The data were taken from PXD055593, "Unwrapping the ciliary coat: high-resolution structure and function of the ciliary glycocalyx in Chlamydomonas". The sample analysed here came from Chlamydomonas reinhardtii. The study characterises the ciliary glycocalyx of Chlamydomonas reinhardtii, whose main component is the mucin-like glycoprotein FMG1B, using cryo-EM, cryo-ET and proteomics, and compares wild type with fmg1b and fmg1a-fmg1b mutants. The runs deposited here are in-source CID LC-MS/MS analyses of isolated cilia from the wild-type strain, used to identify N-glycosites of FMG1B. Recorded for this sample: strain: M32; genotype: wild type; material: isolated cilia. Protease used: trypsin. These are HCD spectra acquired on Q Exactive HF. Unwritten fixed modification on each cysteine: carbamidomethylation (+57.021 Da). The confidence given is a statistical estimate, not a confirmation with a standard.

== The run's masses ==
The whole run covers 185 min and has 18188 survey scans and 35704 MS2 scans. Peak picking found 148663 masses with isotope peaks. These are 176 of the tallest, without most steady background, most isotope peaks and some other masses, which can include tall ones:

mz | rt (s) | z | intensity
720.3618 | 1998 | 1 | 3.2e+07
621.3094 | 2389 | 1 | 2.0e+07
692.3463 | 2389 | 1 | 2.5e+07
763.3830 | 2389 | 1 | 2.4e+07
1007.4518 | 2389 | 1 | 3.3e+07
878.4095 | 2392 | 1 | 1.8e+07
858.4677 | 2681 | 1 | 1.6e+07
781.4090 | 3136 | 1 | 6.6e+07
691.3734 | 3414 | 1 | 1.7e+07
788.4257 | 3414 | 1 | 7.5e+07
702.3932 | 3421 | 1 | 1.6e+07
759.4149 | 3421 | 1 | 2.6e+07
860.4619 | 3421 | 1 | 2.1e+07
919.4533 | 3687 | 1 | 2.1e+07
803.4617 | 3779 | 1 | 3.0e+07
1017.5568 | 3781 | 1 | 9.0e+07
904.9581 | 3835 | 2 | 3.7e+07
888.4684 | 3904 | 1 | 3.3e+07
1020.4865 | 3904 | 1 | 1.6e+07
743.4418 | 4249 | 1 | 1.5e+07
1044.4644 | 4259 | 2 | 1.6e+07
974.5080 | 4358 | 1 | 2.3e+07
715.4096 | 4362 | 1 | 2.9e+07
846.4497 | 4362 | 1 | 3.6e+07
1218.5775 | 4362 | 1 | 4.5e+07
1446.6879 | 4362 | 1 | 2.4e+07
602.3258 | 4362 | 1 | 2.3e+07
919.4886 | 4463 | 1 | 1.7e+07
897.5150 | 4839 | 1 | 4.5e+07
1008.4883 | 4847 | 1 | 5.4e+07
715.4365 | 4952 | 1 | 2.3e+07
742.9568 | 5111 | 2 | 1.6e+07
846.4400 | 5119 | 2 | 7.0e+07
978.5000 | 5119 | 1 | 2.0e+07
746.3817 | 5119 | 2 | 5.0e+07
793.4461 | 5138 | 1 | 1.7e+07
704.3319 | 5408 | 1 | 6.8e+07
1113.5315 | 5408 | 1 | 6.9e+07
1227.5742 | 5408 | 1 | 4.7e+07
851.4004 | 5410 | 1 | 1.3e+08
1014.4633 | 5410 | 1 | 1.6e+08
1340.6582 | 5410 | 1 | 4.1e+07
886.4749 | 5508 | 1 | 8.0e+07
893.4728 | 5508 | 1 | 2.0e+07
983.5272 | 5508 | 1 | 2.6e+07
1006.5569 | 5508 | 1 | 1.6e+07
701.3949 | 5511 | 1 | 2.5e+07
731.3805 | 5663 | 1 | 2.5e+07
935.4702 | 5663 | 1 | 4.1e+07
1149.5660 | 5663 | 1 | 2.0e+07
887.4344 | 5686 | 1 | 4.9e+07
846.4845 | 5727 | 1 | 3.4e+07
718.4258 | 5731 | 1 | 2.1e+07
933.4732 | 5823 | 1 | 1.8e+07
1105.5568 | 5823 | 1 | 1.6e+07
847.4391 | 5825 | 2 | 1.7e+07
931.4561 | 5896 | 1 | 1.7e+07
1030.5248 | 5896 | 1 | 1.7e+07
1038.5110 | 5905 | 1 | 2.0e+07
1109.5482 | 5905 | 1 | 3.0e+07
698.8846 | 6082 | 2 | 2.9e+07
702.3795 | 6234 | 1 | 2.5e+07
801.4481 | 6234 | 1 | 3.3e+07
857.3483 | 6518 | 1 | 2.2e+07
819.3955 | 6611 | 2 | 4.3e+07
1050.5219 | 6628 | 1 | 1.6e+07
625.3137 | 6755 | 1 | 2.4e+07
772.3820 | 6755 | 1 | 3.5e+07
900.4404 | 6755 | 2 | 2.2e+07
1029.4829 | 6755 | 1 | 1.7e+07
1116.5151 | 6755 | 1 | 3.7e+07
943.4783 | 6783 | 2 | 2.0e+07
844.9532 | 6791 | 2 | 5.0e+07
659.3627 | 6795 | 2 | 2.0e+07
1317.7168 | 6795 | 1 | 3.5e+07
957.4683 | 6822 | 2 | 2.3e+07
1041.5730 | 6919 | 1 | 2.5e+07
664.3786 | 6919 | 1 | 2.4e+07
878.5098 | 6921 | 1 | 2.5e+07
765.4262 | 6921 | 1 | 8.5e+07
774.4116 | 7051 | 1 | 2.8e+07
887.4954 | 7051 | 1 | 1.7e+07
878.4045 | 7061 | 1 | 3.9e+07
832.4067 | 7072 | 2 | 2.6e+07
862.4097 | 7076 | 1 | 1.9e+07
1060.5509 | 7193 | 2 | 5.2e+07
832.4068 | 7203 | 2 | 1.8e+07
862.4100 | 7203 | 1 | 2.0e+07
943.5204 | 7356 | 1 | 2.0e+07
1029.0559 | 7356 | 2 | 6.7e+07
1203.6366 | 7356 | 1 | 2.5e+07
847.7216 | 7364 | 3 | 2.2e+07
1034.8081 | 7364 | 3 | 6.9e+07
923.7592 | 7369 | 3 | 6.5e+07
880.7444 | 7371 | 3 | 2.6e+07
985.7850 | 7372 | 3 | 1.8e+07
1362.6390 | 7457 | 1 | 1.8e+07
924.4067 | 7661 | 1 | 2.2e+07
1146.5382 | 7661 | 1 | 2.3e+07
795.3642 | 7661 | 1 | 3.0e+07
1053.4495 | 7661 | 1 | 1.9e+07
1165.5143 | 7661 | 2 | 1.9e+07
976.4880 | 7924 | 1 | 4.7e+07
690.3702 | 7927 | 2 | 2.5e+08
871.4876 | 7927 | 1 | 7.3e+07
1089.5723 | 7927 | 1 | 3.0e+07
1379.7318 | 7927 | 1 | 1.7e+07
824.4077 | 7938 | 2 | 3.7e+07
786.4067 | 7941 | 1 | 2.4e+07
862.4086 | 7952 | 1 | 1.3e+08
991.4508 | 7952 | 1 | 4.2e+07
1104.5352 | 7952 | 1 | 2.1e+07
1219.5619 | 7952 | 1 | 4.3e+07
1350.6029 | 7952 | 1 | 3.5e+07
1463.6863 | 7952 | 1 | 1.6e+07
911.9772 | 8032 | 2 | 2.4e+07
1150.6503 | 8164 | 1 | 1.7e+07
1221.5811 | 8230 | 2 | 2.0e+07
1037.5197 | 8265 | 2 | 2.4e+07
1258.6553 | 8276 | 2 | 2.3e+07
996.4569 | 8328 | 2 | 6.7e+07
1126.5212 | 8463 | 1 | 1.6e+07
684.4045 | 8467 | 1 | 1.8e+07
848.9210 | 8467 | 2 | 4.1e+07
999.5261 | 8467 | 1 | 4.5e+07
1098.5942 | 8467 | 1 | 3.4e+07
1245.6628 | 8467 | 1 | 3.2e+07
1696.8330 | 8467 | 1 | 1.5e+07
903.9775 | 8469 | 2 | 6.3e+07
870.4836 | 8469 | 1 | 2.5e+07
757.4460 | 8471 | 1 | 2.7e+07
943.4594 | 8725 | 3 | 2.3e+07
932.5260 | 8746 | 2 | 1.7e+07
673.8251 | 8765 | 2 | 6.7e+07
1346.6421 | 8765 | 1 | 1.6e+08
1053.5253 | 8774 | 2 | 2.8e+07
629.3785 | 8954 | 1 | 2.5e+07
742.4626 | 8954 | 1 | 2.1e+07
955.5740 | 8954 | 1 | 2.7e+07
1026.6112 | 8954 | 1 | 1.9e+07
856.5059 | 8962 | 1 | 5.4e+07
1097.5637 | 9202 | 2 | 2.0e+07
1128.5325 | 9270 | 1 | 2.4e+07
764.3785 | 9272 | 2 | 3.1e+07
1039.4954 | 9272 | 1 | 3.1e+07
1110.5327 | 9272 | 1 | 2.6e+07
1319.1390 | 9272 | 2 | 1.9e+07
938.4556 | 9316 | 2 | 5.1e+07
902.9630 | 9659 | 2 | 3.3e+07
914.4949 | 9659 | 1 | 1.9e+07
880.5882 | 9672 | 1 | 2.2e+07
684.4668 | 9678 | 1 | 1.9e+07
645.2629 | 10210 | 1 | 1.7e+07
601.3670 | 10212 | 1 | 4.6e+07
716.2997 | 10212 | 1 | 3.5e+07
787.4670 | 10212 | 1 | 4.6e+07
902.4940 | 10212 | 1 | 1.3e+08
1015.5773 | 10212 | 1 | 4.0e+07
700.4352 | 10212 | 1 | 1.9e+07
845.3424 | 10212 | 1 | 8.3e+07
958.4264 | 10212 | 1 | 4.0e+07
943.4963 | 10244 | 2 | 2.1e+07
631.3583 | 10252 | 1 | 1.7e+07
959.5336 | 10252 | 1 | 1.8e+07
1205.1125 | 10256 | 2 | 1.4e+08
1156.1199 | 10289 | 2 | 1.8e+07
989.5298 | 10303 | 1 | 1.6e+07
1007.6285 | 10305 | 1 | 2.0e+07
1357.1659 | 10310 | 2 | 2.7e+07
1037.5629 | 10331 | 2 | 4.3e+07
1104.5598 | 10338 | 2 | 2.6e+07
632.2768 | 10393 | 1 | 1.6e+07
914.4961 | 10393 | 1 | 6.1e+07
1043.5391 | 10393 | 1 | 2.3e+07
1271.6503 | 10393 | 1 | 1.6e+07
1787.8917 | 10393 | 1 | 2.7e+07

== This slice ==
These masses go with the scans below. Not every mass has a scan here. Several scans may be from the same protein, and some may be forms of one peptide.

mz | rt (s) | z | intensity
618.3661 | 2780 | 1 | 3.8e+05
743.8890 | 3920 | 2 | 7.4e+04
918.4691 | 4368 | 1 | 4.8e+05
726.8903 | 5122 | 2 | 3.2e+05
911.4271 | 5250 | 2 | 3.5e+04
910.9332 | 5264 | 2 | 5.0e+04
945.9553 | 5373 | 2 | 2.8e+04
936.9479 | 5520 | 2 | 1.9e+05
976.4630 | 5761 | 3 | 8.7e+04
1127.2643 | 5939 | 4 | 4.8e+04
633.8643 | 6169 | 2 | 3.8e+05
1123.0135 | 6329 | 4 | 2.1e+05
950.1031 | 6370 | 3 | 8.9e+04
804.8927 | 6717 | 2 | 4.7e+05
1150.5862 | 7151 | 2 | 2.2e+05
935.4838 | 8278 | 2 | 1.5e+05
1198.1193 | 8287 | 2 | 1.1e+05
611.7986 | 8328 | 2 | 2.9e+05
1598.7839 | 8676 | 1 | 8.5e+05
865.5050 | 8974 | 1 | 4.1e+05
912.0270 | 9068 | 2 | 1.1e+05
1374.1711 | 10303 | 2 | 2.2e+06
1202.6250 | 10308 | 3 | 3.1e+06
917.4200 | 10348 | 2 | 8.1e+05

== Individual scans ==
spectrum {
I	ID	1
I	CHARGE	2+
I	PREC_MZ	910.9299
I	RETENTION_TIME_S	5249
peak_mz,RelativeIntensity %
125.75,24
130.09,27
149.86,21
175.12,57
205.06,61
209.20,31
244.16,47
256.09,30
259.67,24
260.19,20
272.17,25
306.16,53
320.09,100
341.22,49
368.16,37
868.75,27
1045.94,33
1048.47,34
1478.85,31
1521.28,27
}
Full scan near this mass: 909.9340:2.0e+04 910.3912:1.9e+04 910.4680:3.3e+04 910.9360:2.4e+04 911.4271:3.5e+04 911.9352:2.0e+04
Top hit: GM[+15.9949]DLPATSYVEHYPPK (60%)
Source protein: Uncharacterized protein (CHLRE_12g545850v5, A8IY81), if the peptide is right
Peak annotations: 320.09 b3+, 205.06 b2+, 341.22 y3+, 244.16 y2+, 256.09 b3-CH4SO+, 130.09 y1-NH3+

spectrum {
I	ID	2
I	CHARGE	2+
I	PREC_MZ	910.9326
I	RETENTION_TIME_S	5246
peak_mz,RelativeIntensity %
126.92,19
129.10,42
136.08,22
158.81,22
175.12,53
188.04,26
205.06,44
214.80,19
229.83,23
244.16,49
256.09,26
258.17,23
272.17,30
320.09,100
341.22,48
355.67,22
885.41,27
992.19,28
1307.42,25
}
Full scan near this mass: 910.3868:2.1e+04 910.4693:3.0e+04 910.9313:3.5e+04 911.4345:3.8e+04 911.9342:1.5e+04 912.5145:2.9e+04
Top hit: GM[+15.9949]DLPATSYVEHYPPK (80%)
Source protein: Uncharacterized protein (CHLRE_12g545850v5, A8IY81), if the peptide is right
Peak annotations: 320.09 b3+, 244.16 y2+, 341.22 y3+, 205.06 b2+, 129.10 y1-H2O+, 256.09 b3-CH4SO+, 136.08 immonium Y

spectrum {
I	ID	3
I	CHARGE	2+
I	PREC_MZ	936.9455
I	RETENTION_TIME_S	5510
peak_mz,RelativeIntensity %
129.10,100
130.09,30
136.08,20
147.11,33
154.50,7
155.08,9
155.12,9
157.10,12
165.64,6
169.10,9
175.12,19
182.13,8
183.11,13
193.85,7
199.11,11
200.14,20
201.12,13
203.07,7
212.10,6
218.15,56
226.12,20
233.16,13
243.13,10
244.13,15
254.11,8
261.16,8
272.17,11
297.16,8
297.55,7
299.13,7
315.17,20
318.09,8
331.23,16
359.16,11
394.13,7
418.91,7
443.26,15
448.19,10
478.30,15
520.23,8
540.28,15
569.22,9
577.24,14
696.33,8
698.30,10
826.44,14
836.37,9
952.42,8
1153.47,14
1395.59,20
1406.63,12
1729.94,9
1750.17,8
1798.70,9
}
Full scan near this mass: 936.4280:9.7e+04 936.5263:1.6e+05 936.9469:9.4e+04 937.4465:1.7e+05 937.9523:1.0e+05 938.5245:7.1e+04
Top hit: KADKDYDDSDLEFLAK (99%)
Source protein: Translation machinery associated TMA7 (CHLRE_10g438600v5, A0A2K3DAC3)
Peak annotations: 129.10 y1-H2O+, 218.15 y2+, 147.11 y1+, 130.09 y1-NH3+, 136.08 immonium Y, 1395.59 b12+, 315.17 b3+, 200.14 b2+, 331.23 y3+, 540.28 b5-H2O+, 478.30 y4+, 244.13 DK internal, 443.26 b4+, 577.24 b10++, 1153.47 b10+, 183.11 b2-NH3+, 233.16 FL-CO internal, 201.12 y2-NH3+, 359.16 DKD internal, 243.13 LE internal, 698.30 b12++, 836.37 b7+, 261.16 FL internal, 318.09 DDS internal, 297.16 b3-H2O+, 182.13 b2-H2O+, 203.07 DS internal

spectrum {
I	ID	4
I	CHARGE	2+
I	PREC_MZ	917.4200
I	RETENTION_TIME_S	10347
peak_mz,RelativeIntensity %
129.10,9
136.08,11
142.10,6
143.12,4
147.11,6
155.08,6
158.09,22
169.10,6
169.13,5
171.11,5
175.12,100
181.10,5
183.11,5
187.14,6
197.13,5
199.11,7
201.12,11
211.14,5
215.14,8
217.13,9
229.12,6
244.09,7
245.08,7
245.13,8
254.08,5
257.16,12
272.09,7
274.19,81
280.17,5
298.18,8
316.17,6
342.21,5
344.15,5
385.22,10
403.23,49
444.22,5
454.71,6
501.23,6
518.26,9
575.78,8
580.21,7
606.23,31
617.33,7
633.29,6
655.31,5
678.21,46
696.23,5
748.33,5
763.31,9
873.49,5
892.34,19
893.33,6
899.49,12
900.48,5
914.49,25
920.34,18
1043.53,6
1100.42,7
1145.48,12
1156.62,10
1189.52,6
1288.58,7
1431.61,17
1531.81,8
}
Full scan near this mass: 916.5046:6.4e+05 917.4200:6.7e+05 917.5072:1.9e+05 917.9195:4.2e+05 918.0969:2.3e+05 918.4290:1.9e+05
Top hit: unassigned

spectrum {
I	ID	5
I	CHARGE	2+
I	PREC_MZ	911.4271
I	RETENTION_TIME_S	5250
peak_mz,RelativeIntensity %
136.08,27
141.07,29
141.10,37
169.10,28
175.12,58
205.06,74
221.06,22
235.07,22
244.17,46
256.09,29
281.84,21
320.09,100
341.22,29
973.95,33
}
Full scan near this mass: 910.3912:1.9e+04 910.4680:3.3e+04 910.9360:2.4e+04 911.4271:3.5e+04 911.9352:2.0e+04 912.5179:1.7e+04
Top hit: GM[+15.9949]DLPATSYVEHYPPK isolated at M+1 (55%)
Source protein: Uncharacterized protein (CHLRE_12g545850v5, A8IY81), if the peptide is right
Peak annotations: 320.09 b3+, 205.06 b2+, 244.17 y2+, 141.10 PA-CO internal, 141.07 b2-CH4SO+, 256.09 b3-CH4SO+, 341.22 y3+, 169.10 PA internal, 136.08 immonium Y

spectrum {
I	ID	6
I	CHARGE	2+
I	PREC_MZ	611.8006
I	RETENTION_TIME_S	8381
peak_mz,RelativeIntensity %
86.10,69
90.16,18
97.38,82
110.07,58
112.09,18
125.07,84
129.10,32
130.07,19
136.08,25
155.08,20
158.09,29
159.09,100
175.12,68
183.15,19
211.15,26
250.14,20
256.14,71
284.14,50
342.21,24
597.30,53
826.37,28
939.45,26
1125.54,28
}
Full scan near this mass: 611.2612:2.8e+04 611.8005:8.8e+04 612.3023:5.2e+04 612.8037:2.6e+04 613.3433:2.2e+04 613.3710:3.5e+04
Top hit: PWLNDGTTYR (99%)
Source protein: Uncharacterized protein (CHLRE_12g545850v5, A8IY81)
Peak annotations: 159.09 immonium W, 256.14 a2+, 86.10 immonium L/I, 175.12 y1+, 597.30 y5+, 284.14 b2+, 158.09 y1-NH3+, 826.37 y7+, 1125.54 y9+, 939.45 y8+, 136.08 immonium Y, 112.09 immonium R-NH3

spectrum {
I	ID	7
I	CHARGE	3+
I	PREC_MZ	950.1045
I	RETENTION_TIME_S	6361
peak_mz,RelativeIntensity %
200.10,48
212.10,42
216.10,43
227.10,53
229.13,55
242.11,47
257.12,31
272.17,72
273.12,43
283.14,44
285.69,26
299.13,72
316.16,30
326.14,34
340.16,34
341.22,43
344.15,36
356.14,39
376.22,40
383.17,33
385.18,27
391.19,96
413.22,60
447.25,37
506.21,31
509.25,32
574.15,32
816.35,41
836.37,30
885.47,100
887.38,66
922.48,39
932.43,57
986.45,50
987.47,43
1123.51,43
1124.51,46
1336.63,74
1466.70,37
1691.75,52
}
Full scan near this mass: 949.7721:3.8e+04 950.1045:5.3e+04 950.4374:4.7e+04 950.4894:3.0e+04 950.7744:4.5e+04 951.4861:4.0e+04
Top hit: SGAGALGAGGAAAEDPEEGGVHVAFYDSER isolated at M+1 (90%)
Source protein: Uncharacterized protein (CHLRE_12g529700v5, A0A2K3D4Q8)
Peak annotations: 391.19 y3+, 1336.63 y12+, 887.38 y7+, 1691.75 y15+, 986.45 y8+, 200.10 AGA internal, 1124.51 y9+ isotope, 273.12 b4+, 216.10 b3+, 1123.51 y9+, 816.35 y6+, 356.14 PEE internal, 344.15 b5+, 326.14 b5-H2O+, 257.12 GAGA internal, 506.21 y4+, 316.16 a5+

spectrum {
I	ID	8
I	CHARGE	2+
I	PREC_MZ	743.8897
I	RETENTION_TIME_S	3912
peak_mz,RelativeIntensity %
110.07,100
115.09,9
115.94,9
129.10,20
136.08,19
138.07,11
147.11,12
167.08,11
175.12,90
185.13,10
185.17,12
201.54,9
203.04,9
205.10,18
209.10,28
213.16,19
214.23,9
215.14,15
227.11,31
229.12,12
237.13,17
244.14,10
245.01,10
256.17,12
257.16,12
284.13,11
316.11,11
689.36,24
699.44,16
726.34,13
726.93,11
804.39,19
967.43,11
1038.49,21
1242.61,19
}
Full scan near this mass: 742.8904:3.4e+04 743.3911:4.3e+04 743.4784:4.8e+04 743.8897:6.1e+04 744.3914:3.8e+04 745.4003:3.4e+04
Top hit: VLVHAYN[+0.9840]GIQSER (98%)
Source protein: Autolysin (P31178)
Peak annotations: 110.07 immonium H, 175.12 y1+, 209.10 HA internal, 689.36 y6+, 1038.49 y9+, 804.39 y7+, 213.16 b2+, 136.08 immonium Y, 237.13 VH internal, 185.17 a2+

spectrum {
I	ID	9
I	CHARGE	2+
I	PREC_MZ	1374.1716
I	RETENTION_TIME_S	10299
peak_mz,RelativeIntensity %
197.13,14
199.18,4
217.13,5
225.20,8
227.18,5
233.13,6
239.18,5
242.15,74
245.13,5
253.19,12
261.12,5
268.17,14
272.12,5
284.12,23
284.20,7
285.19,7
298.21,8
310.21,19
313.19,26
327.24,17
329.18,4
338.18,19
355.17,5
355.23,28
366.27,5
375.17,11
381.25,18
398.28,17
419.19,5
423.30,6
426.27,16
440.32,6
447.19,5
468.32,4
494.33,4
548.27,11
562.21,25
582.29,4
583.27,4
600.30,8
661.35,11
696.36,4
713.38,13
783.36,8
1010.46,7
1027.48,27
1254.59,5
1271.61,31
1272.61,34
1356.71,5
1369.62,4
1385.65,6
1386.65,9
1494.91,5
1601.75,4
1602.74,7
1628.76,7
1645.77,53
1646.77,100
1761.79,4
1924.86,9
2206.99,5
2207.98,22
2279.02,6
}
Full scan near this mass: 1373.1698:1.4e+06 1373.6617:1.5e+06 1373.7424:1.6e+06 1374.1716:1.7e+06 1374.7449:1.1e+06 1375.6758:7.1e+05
Top hit: GLALLAPADYDPYN[+0.9840]PFPFGGTTEYR isolated at M+1 (55%) or GLALLAPADYDPYNPFPFGGTTEYR isolated at M+2 (35%)
Deamidation and a 13C precursor both add about 1 Da.
Source protein: Uncharacterized protein (CHLRE_12g545850v5, A8IY81)
Peak annotations (top candidate): 1646.77 y14+, 242.15 b3+, 1272.61 y11+ isotope, 1271.61 y11+, 355.23 b4+, 1027.48 y9+, 562.21 PADYD internal, 284.12 PAD internal, 2207.98 y19+, 338.18 y2+, 327.24 a4+, 1386.65 y12+, 1924.86 y16+, 298.21 LAL internal, 783.36 y7+, 1628.76 y14-H2O+, 1010.46 y9-NH3+, 440.32 a5+, 2279.02 y20+, 233.13 PY-CO internal, 217.13 PF-CO internal, 245.13 PF internal, 261.12 PY internal, 227.18 LL internal, 1254.59 y11-NH3+, 447.19 PADY internal, 468.32 b5+, 199.18 LL-CO internal, 1761.79 y15+, 1369.62 y12-NH3+

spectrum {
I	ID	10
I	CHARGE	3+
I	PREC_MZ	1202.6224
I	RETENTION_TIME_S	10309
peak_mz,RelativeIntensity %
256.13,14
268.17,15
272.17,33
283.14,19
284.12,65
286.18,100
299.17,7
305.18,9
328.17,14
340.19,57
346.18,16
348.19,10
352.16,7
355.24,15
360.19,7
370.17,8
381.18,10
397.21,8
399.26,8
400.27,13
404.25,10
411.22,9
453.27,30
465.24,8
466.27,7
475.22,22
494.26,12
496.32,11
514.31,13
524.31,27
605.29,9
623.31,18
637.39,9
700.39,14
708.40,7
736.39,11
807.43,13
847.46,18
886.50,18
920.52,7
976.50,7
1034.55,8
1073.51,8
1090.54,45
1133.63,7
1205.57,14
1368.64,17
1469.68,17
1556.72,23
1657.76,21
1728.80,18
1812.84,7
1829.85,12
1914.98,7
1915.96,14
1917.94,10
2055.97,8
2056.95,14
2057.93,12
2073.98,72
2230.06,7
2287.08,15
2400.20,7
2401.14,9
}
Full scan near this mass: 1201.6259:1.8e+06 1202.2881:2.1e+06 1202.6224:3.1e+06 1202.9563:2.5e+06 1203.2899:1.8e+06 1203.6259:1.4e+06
Top hit: TALLPGEPLELALGGVPFTATSTYDNEFWNKPR isolated at M+1 (99%)
Source protein: Uncharacterized protein (CHLRE_12g545850v5, A8IY81)
Peak annotations: 286.18 b3+, 2073.98 y17+, 284.12 PGE internal, 340.19 EPL internal, 1090.54 y8+, 272.17 y2+, 453.27 PLEL internal, 524.31 PLELA internal, 1556.72 y12+, 1657.76 y13+, 623.31 PGEPLE internal, 847.46 y6+, 1728.80 y14+, 1469.68 y11+, 1368.64 y10+, 346.18 PFT internal, 355.24 LALG internal, 268.17 b3-H2O+, 2287.08 y20+, 1205.57 y9+, 2056.95 y17-NH3+, 328.17 PFT-H2O internal, 700.39 y5+, 400.27 y3+, 514.31 y4+, 1829.85 y15+, 494.26 PGEPL internal, 381.18 PGEP internal, 637.39 PLELAL internal, 605.29 PFTATS internal, 399.26 b4+, 1073.51 y8-NH3+, 397.21 LPGE internal, 2055.97 y17-H2O+, 976.50 y7+, 299.17 ALGG internal, 1812.84 y15-NH3+, 2230.06 y19+

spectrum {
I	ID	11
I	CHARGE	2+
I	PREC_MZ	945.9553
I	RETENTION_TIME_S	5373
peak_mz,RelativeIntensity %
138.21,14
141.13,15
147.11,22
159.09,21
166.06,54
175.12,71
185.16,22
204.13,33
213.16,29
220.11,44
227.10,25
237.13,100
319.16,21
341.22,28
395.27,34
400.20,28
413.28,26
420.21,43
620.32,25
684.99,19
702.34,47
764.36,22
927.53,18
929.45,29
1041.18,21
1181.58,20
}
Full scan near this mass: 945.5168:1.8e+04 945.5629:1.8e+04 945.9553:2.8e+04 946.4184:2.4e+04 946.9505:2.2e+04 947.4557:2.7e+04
Top hit: VHYETTGPEIWSATDGK (90%)
Source protein: Cysteine synthase (CHLRE_16g685550v5, A8ISA9)
Peak annotations: 237.13 b2+, 420.21 y4+, 204.13 y2+, 400.20 b3+, 764.36 y7+, 147.11 y1+, 159.09 immonium W, 319.16 y3+

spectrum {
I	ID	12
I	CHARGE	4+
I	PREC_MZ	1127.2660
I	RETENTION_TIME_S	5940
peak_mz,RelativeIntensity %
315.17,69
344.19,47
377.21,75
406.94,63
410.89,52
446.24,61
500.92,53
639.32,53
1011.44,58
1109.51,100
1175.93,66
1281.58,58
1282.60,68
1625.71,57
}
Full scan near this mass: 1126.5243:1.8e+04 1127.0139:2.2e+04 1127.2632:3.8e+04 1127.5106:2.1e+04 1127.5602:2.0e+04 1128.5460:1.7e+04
Top hit: TVNM[+15.9949]YDTQSSTFQPRPEGPFEAEHITDQPAAHEHFDTTR isolated at M+2 (50%)
Source protein: Uncharacterized protein (CHLRE_12g545850v5, A8IY81), if the peptide is right
Peak annotations: 377.21 y3+, 315.17 b3+, 1282.60 y11+ isotope, 1281.58 y11+, 1625.71 y14+, 639.32 y5+

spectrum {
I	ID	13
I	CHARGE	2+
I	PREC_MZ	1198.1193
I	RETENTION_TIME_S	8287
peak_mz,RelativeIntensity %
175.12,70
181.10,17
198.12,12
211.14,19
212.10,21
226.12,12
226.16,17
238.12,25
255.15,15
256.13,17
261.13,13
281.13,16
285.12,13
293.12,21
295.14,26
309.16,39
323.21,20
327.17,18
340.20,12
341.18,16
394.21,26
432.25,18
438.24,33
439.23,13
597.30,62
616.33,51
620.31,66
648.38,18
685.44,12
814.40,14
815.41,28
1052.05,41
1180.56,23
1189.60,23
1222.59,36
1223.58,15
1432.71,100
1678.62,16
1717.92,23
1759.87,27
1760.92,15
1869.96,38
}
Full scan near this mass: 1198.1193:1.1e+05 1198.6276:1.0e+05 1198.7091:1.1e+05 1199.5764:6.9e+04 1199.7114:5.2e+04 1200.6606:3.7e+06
Top hit: VGPGTIPPKDPLPWLNDGTTYR isolated at M+1 (90%)
Source protein: Uncharacterized protein (CHLRE_12g545850v5, A8IY81)
Peak annotations: 1432.71 y12+, 175.12 y1+, 597.30 y5+, 1869.96 y16+, 1222.59 y10+, 438.24 PPKD internal, 394.21 b5-H2O+, 238.12 PGT-H2O internal, 212.10 GPG internal, 323.21 PPK internal, 256.13 PGT internal, 226.16 a3+, 341.18 PKD internal, 439.23 y3+

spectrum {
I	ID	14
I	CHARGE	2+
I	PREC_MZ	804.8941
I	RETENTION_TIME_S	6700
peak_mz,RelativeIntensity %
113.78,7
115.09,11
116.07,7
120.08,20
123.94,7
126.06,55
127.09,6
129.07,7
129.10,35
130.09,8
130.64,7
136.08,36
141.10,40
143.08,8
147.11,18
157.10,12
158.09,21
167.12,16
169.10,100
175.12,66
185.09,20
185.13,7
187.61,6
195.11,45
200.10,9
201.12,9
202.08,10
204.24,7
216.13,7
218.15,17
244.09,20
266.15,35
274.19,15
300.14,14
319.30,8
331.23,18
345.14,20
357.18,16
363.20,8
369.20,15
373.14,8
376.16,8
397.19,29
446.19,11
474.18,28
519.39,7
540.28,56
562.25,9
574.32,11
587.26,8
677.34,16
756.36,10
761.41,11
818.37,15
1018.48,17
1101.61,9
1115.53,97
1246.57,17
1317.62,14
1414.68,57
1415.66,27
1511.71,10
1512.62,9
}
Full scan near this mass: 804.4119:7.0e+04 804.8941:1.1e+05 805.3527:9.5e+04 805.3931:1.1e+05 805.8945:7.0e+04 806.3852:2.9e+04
Top hit: PPPAMPSIYDTTYR (99%)
Source protein: Uncharacterized protein (CHLRE_12g545850v5, A8IY81)
Peak annotations: 1115.53 y9+, 175.12 y1+, 1414.68 y12+, 540.28 y4+, 195.11 b2+, 136.08 immonium Y, 266.15 PPA internal, 397.19 PPAM internal, 158.09 y1-NH3+, 1018.48 y8+, 1246.57 y10+, 167.12 a2+, 818.37 y6+, 300.14 PAM internal, 1317.62 y11+, 1511.71 y13+, 756.36 y13++, 363.20 b4+

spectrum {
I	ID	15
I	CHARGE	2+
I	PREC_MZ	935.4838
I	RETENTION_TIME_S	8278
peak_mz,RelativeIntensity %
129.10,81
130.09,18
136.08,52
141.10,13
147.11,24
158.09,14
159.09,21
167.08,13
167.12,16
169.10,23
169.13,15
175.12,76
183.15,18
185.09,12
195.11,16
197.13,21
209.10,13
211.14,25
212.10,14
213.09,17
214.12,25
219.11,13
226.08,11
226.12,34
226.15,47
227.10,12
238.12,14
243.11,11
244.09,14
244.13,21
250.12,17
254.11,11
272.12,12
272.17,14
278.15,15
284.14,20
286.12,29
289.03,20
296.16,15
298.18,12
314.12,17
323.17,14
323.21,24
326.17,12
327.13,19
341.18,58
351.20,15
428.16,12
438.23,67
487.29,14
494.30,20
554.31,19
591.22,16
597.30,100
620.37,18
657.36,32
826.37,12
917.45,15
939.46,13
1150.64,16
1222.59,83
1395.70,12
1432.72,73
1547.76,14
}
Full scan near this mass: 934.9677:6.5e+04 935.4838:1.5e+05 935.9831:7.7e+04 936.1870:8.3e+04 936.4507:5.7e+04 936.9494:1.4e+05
Relative to scan 6, this peptide measures about 647.37 Da heavier. Recurring here: scan 6's y1+, y5+, y7+ and y8+.
Top hit: PPKDPLPWLNDGTTYR (99%)
Source protein: Uncharacterized protein (CHLRE_12g545850v5, A8IY81)
Peak annotations: 597.30 y5+, 1222.59 y10+, 175.12 y1+, 1432.72 y12+, 438.23 b4+, 341.18 PKD internal, 136.08 immonium Y, 323.21 b3+, 159.09 immonium W, 195.11 b2+, 167.12 a2+, 1547.76 y13+, 158.09 y1-NH3+, 939.46 y8+, 326.17 DPL internal, 826.37 y7+

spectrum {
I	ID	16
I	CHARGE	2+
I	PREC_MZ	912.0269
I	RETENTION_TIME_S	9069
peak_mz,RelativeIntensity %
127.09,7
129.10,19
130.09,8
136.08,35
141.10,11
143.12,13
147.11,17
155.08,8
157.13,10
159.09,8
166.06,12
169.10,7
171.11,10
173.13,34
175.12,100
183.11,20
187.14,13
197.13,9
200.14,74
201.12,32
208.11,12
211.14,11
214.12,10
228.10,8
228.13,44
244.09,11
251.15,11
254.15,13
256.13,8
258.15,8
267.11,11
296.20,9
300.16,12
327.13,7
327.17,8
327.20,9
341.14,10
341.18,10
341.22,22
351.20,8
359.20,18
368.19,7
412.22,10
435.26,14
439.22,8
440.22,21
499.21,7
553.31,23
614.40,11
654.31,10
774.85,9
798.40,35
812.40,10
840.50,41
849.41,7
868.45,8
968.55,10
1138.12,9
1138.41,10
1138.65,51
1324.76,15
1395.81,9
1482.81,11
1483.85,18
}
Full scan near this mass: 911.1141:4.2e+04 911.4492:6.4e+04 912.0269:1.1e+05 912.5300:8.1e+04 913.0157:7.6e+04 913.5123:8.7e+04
Top hit: NLLSASVGLQPENVLIR (99%)
Source protein: Flagellar associated protein (CHLRE_02g077750v5, A0A2K3E094)
Peak annotations: 175.12 y1+, 200.14 a2+, 1138.65 y10+, 228.13 b2+, 840.50 y7+, 341.22 b3+, 440.22 PENV internal, 1324.76 y12+, 1482.81 y14+, 614.40 y5+, 341.14 PEN internal, 968.55 y8+, 327.20 NVL internal, 1395.81 y13+, 258.15 ASV internal

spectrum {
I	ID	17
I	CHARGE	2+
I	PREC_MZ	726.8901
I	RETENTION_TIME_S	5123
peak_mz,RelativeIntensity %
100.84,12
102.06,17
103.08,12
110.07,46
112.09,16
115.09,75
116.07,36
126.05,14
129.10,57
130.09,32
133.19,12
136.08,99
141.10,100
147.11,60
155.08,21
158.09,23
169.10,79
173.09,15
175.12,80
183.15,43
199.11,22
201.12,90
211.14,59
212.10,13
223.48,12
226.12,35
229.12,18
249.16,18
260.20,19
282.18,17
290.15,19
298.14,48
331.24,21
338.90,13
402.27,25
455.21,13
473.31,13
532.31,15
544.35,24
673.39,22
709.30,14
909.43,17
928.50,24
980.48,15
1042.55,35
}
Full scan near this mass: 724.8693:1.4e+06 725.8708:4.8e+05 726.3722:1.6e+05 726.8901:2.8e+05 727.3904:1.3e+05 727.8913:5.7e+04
Top hit: LPAEGGPSAEAAAALK (99%)
Source protein: Uncharacterized protein (CHLRE_12g529700v5, A0A2K3D4Q8)
Peak annotations: 147.11 y1+, 211.14 b2+, 129.10 y1-H2O+, 298.14 PAE internal, 183.15 a2+, 1042.55 y12+, 130.09 y1-NH3+, 402.27 y4+, 928.50 y10+, 544.35 y6+, 673.39 y7+, 331.24 y3+, 260.20 y2+, 282.18 b3+, 102.06 immonium E, 909.43 b10+, 980.48 b11+, 473.31 y5+, 212.10 GGP internal

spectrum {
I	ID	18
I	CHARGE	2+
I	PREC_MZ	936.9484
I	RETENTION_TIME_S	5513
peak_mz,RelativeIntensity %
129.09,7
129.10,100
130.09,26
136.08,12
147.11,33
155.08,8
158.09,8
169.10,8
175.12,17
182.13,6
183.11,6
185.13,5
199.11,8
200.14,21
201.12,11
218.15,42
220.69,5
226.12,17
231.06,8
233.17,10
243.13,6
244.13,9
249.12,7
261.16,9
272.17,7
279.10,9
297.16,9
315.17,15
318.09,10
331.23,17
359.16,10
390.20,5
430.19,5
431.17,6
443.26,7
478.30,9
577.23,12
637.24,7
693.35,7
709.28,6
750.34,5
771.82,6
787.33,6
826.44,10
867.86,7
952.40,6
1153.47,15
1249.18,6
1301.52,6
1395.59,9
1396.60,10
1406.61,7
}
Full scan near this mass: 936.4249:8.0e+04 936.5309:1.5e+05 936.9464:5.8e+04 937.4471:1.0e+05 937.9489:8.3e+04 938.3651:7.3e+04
Same precursor as scan 3 and at about the same time. Shared peaks include that scan's b4+, b10+, b10++, b12+, y1+, y2+, y3+ and y4+.
Top hit: KADKDYDDSDLEFLAK (99%)
Source protein: Translation machinery associated TMA7 (CHLRE_10g438600v5, A0A2K3DAC3)
Peak annotations: 129.10 y1-H2O+, 218.15 y2+, 147.11 y1+, 130.09 y1-NH3+, 200.14 b2+, 331.23 y3+, 1153.47 b10+, 315.17 b3+, 136.08 immonium Y, 577.23 b10++, 201.12 y2-NH3+, 318.09 DDS internal, 359.16 DKD internal, 1396.60 b12+ isotope, 233.17 FL-CO internal, 478.30 y4+, 244.13 DK internal, 279.10 DY internal, 261.16 FL internal, 297.16 b3-H2O+, 1395.59 b12+, 231.06 DD internal, 443.26 b4+, 243.13 LE internal, 182.13 b2-H2O+, 183.11 b2-NH3+, 185.13 LA internal, 390.20 LEF internal, 430.19 ADKD internal

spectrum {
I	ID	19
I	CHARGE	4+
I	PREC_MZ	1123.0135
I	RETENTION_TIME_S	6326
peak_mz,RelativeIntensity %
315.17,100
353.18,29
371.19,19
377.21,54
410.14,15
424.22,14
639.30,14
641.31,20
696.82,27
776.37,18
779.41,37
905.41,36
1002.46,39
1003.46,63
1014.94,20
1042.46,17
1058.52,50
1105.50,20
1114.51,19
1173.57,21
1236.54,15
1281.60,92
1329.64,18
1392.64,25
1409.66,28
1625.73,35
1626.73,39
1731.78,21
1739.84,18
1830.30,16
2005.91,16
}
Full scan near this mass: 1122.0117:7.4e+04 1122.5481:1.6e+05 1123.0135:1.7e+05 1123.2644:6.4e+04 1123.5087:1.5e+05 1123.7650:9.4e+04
Top hit: TVNMYDTQSSTFQPRPEGPFEAEHITDQPAAHEHFDTTR isolated at M+1 (50%)
Source protein: Uncharacterized protein (CHLRE_12g545850v5, A8IY81), if the peptide is right
Peak annotations: 315.17 b3+, 1281.60 y11+, 377.21 y3+, 1626.73 y14+ isotope, 905.41 y7+, 1625.73 y14+, 1409.66 y12+, 696.82 y12-NH3++, 1392.64 y12-NH3+, 641.31 y11++, 776.37 y6+, 1042.46 y8+, 410.14 MYD internal, 639.30 y5+

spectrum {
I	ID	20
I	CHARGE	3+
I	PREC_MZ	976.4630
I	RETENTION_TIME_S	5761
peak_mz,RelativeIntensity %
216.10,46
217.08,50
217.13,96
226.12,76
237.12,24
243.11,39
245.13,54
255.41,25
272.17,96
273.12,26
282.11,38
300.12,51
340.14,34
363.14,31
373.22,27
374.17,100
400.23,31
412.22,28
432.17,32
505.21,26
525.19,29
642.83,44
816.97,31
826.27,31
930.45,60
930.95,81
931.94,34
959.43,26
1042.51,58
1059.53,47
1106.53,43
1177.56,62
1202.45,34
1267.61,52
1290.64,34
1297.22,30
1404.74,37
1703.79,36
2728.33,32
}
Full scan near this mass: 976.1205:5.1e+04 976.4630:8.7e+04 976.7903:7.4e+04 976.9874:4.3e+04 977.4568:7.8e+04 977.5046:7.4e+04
Top hit: DTTNQDTYKPFEMAPQPGSMTGRPTR isolated at M+1 (60%)
Source protein: Uncharacterized protein (CHLRE_12g545850v5, A8IY81), if the peptide is right
Peak annotations: 374.17 PFE internal, 930.95 y17++ isotope, 930.45 y17++, 1042.51 y10-NH3+, 1267.61 y12-NH3+, 300.12 b3-H2O+, 217.08 b2+, 1059.53 y10+, 642.83 y12++, 432.17 b4+, 373.22 y3+, 505.21 PFEM internal

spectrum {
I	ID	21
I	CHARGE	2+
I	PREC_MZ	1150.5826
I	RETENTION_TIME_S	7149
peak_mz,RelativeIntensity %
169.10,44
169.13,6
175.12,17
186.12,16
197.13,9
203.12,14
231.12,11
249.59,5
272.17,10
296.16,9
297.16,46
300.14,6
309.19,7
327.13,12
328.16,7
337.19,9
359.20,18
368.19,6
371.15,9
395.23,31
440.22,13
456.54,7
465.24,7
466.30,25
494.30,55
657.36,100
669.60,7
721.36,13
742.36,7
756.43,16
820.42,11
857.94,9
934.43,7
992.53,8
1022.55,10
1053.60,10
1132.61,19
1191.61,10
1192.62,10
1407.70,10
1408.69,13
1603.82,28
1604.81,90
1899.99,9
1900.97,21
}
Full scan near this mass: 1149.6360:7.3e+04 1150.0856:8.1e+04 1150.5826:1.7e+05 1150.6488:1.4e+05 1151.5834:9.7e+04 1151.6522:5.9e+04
Top hit: VMPAPAQPVSEAQSAISFQPSR isolated at M+2 (50%) or VMPAPAQPVSEAQ[+0.9840]SAISFQPSR isolated at M+1 (25%) or VMPAPAQ[+0.9840]PVSEAQSAISFQPSR isolated at M+1 (15%)
Deamidation and a 13C precursor both add about 1 Da.
Source protein: Carbonic anhydrase (Cah6, Q6S7R9)
Peak annotations (top candidate): 1604.81 y15+ isotope, 1603.82 y15+, 359.20 y3+, 175.12 y1+, 203.12 a2+, 721.36 y6+, 231.12 b2+, 1192.62 y11+ isotope, 1191.61 y11+, 1407.70 y13+, 1899.99 y18+, 992.53 y9+, 328.16 b3+

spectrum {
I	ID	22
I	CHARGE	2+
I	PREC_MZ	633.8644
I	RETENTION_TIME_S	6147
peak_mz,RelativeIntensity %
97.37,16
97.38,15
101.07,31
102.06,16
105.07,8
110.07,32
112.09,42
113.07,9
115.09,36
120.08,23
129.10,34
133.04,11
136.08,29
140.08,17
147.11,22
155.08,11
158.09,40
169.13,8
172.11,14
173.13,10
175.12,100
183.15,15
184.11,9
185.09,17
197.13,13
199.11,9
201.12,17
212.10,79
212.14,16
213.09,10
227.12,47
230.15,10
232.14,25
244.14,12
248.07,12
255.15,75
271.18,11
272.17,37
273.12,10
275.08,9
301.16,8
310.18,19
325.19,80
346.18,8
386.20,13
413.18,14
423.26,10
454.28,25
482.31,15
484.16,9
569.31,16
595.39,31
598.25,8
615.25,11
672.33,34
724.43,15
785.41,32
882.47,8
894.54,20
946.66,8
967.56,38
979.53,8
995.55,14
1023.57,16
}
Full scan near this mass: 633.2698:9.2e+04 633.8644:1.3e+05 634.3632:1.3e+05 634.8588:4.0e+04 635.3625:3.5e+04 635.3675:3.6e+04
Top hit: SREGLELPLPR (99%)
Source protein: Uncharacterized protein (CHLRE_12g545850v5, A8IY81)
Peak annotations: 175.12 y1+, 255.15 y2-NH3+, 227.12 b2-NH3+, 112.09 immonium R-NH3, 158.09 y1-NH3+, 967.56 a9+, 272.17 y2+, 672.33 b6+, 785.41 b7+, 595.39 y5+, 894.54 y8+, 102.06 immonium E, 1023.57 y9+, 724.43 y6+, 482.31 y4+, 413.18 b4-NH3+, 995.55 b9+, 244.14 b2+, 882.47 b8+

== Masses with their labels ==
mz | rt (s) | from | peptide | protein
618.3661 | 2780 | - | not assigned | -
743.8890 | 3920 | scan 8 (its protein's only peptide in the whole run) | VLVHAYN[+0.9840]GIQSER | Autolysin (P31178) (rests on one peptide)
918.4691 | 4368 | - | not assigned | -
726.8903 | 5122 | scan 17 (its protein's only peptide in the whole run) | LPAEGGPSAEAAAALK | Uncharacterized protein (A0A2K3D4Q8) (rests on one peptide)
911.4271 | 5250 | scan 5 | GM[+15.9949]DLPATSYVEHYPPK isolated at M+1 (uncertain) | Uncharacterized protein (A8IY81), if the peptide is right
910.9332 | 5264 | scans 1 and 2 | GM[+15.9949]DLPATSYVEHYPPK (uncertain) | Uncharacterized protein (A8IY81), if the peptide is right
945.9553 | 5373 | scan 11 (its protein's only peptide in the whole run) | VHYETTGPEIWSATDGK | Cysteine synthase (A8ISA9) (rests on one peptide)
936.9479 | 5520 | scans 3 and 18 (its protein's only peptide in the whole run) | KADKDYDDSDLEFLAK | Translation machinery associated TMA7 (A0A2K3DAC3) (rests on one peptide)
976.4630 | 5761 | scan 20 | DTTNQDTYKPFEMAPQPGSMTGRPTR isolated at M+1 (uncertain) | Uncharacterized protein (A8IY81), if the peptide is right
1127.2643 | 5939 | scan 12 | TVNM[+15.9949]YDTQSSTFQPRPEGPFEAEHITDQPAAHEHFDTTR isolated at M+2 (uncertain) | Uncharacterized protein (A8IY81), if the peptide is right
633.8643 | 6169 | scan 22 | SREGLELPLPR | Uncharacterized protein (A8IY81)
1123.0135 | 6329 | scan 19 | TVNMYDTQSSTFQPRPEGPFEAEHITDQPAAHEHFDTTR isolated at M+1 (uncertain) | Uncharacterized protein (A8IY81), if the peptide is right
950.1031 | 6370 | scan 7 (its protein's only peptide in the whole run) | SGAGALGAGGAAAEDPEEGGVHVAFYDSER isolated at M+1 | Uncharacterized protein (A0A2K3D4Q8) (rests on one peptide)
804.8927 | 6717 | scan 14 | PPPAMPSIYDTTYR | Uncharacterized protein (A8IY81)
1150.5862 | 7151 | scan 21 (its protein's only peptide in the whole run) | VMPAPAQPVSEAQSAISFQPSR isolated at M+2 (uncertain) | Cah6 (rests on one peptide)
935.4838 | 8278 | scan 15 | PPKDPLPWLNDGTTYR | Uncharacterized protein (A8IY81)
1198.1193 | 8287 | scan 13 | VGPGTIPPKDPLPWLNDGTTYR isolated at M+1 | Uncharacterized protein (A8IY81)
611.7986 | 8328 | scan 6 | PWLNDGTTYR | Uncharacterized protein (A8IY81)
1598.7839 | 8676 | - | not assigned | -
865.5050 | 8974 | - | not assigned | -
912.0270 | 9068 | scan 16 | NLLSASVGLQPENVLIR | Flagellar associated protein (A0A2K3E094)
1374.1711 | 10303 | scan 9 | GLALLAPADYDPYN[+0.9840]PFPFGGTTEYR isolated at M+1 (uncertain) | Uncharacterized protein (A8IY81)
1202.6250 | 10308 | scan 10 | TALLPGEPLELALGGVPFTATSTYDNEFWNKPR isolated at M+1 | Uncharacterized protein (A8IY81)
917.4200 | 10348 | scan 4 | not assigned | -

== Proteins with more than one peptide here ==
- Scans 6, 9, 10, 13, 14, 15 and 22: 7 peptides of Uncharacterized protein (CHLRE_12g545850v5, A8IY81). These scans cover residues 83-115, 166-179, 191-212, 219-243 and 263-273 of its 391 residues. Scans 1, 2, 5, 12, 19 and 20 may belong here too.
- Scans 7 and 17: 2 peptides of Uncharacterized protein (CHLRE_12g529700v5, A0A2K3D4Q8). These scans cover residues 506-535 and 893-908 of its 962 residues.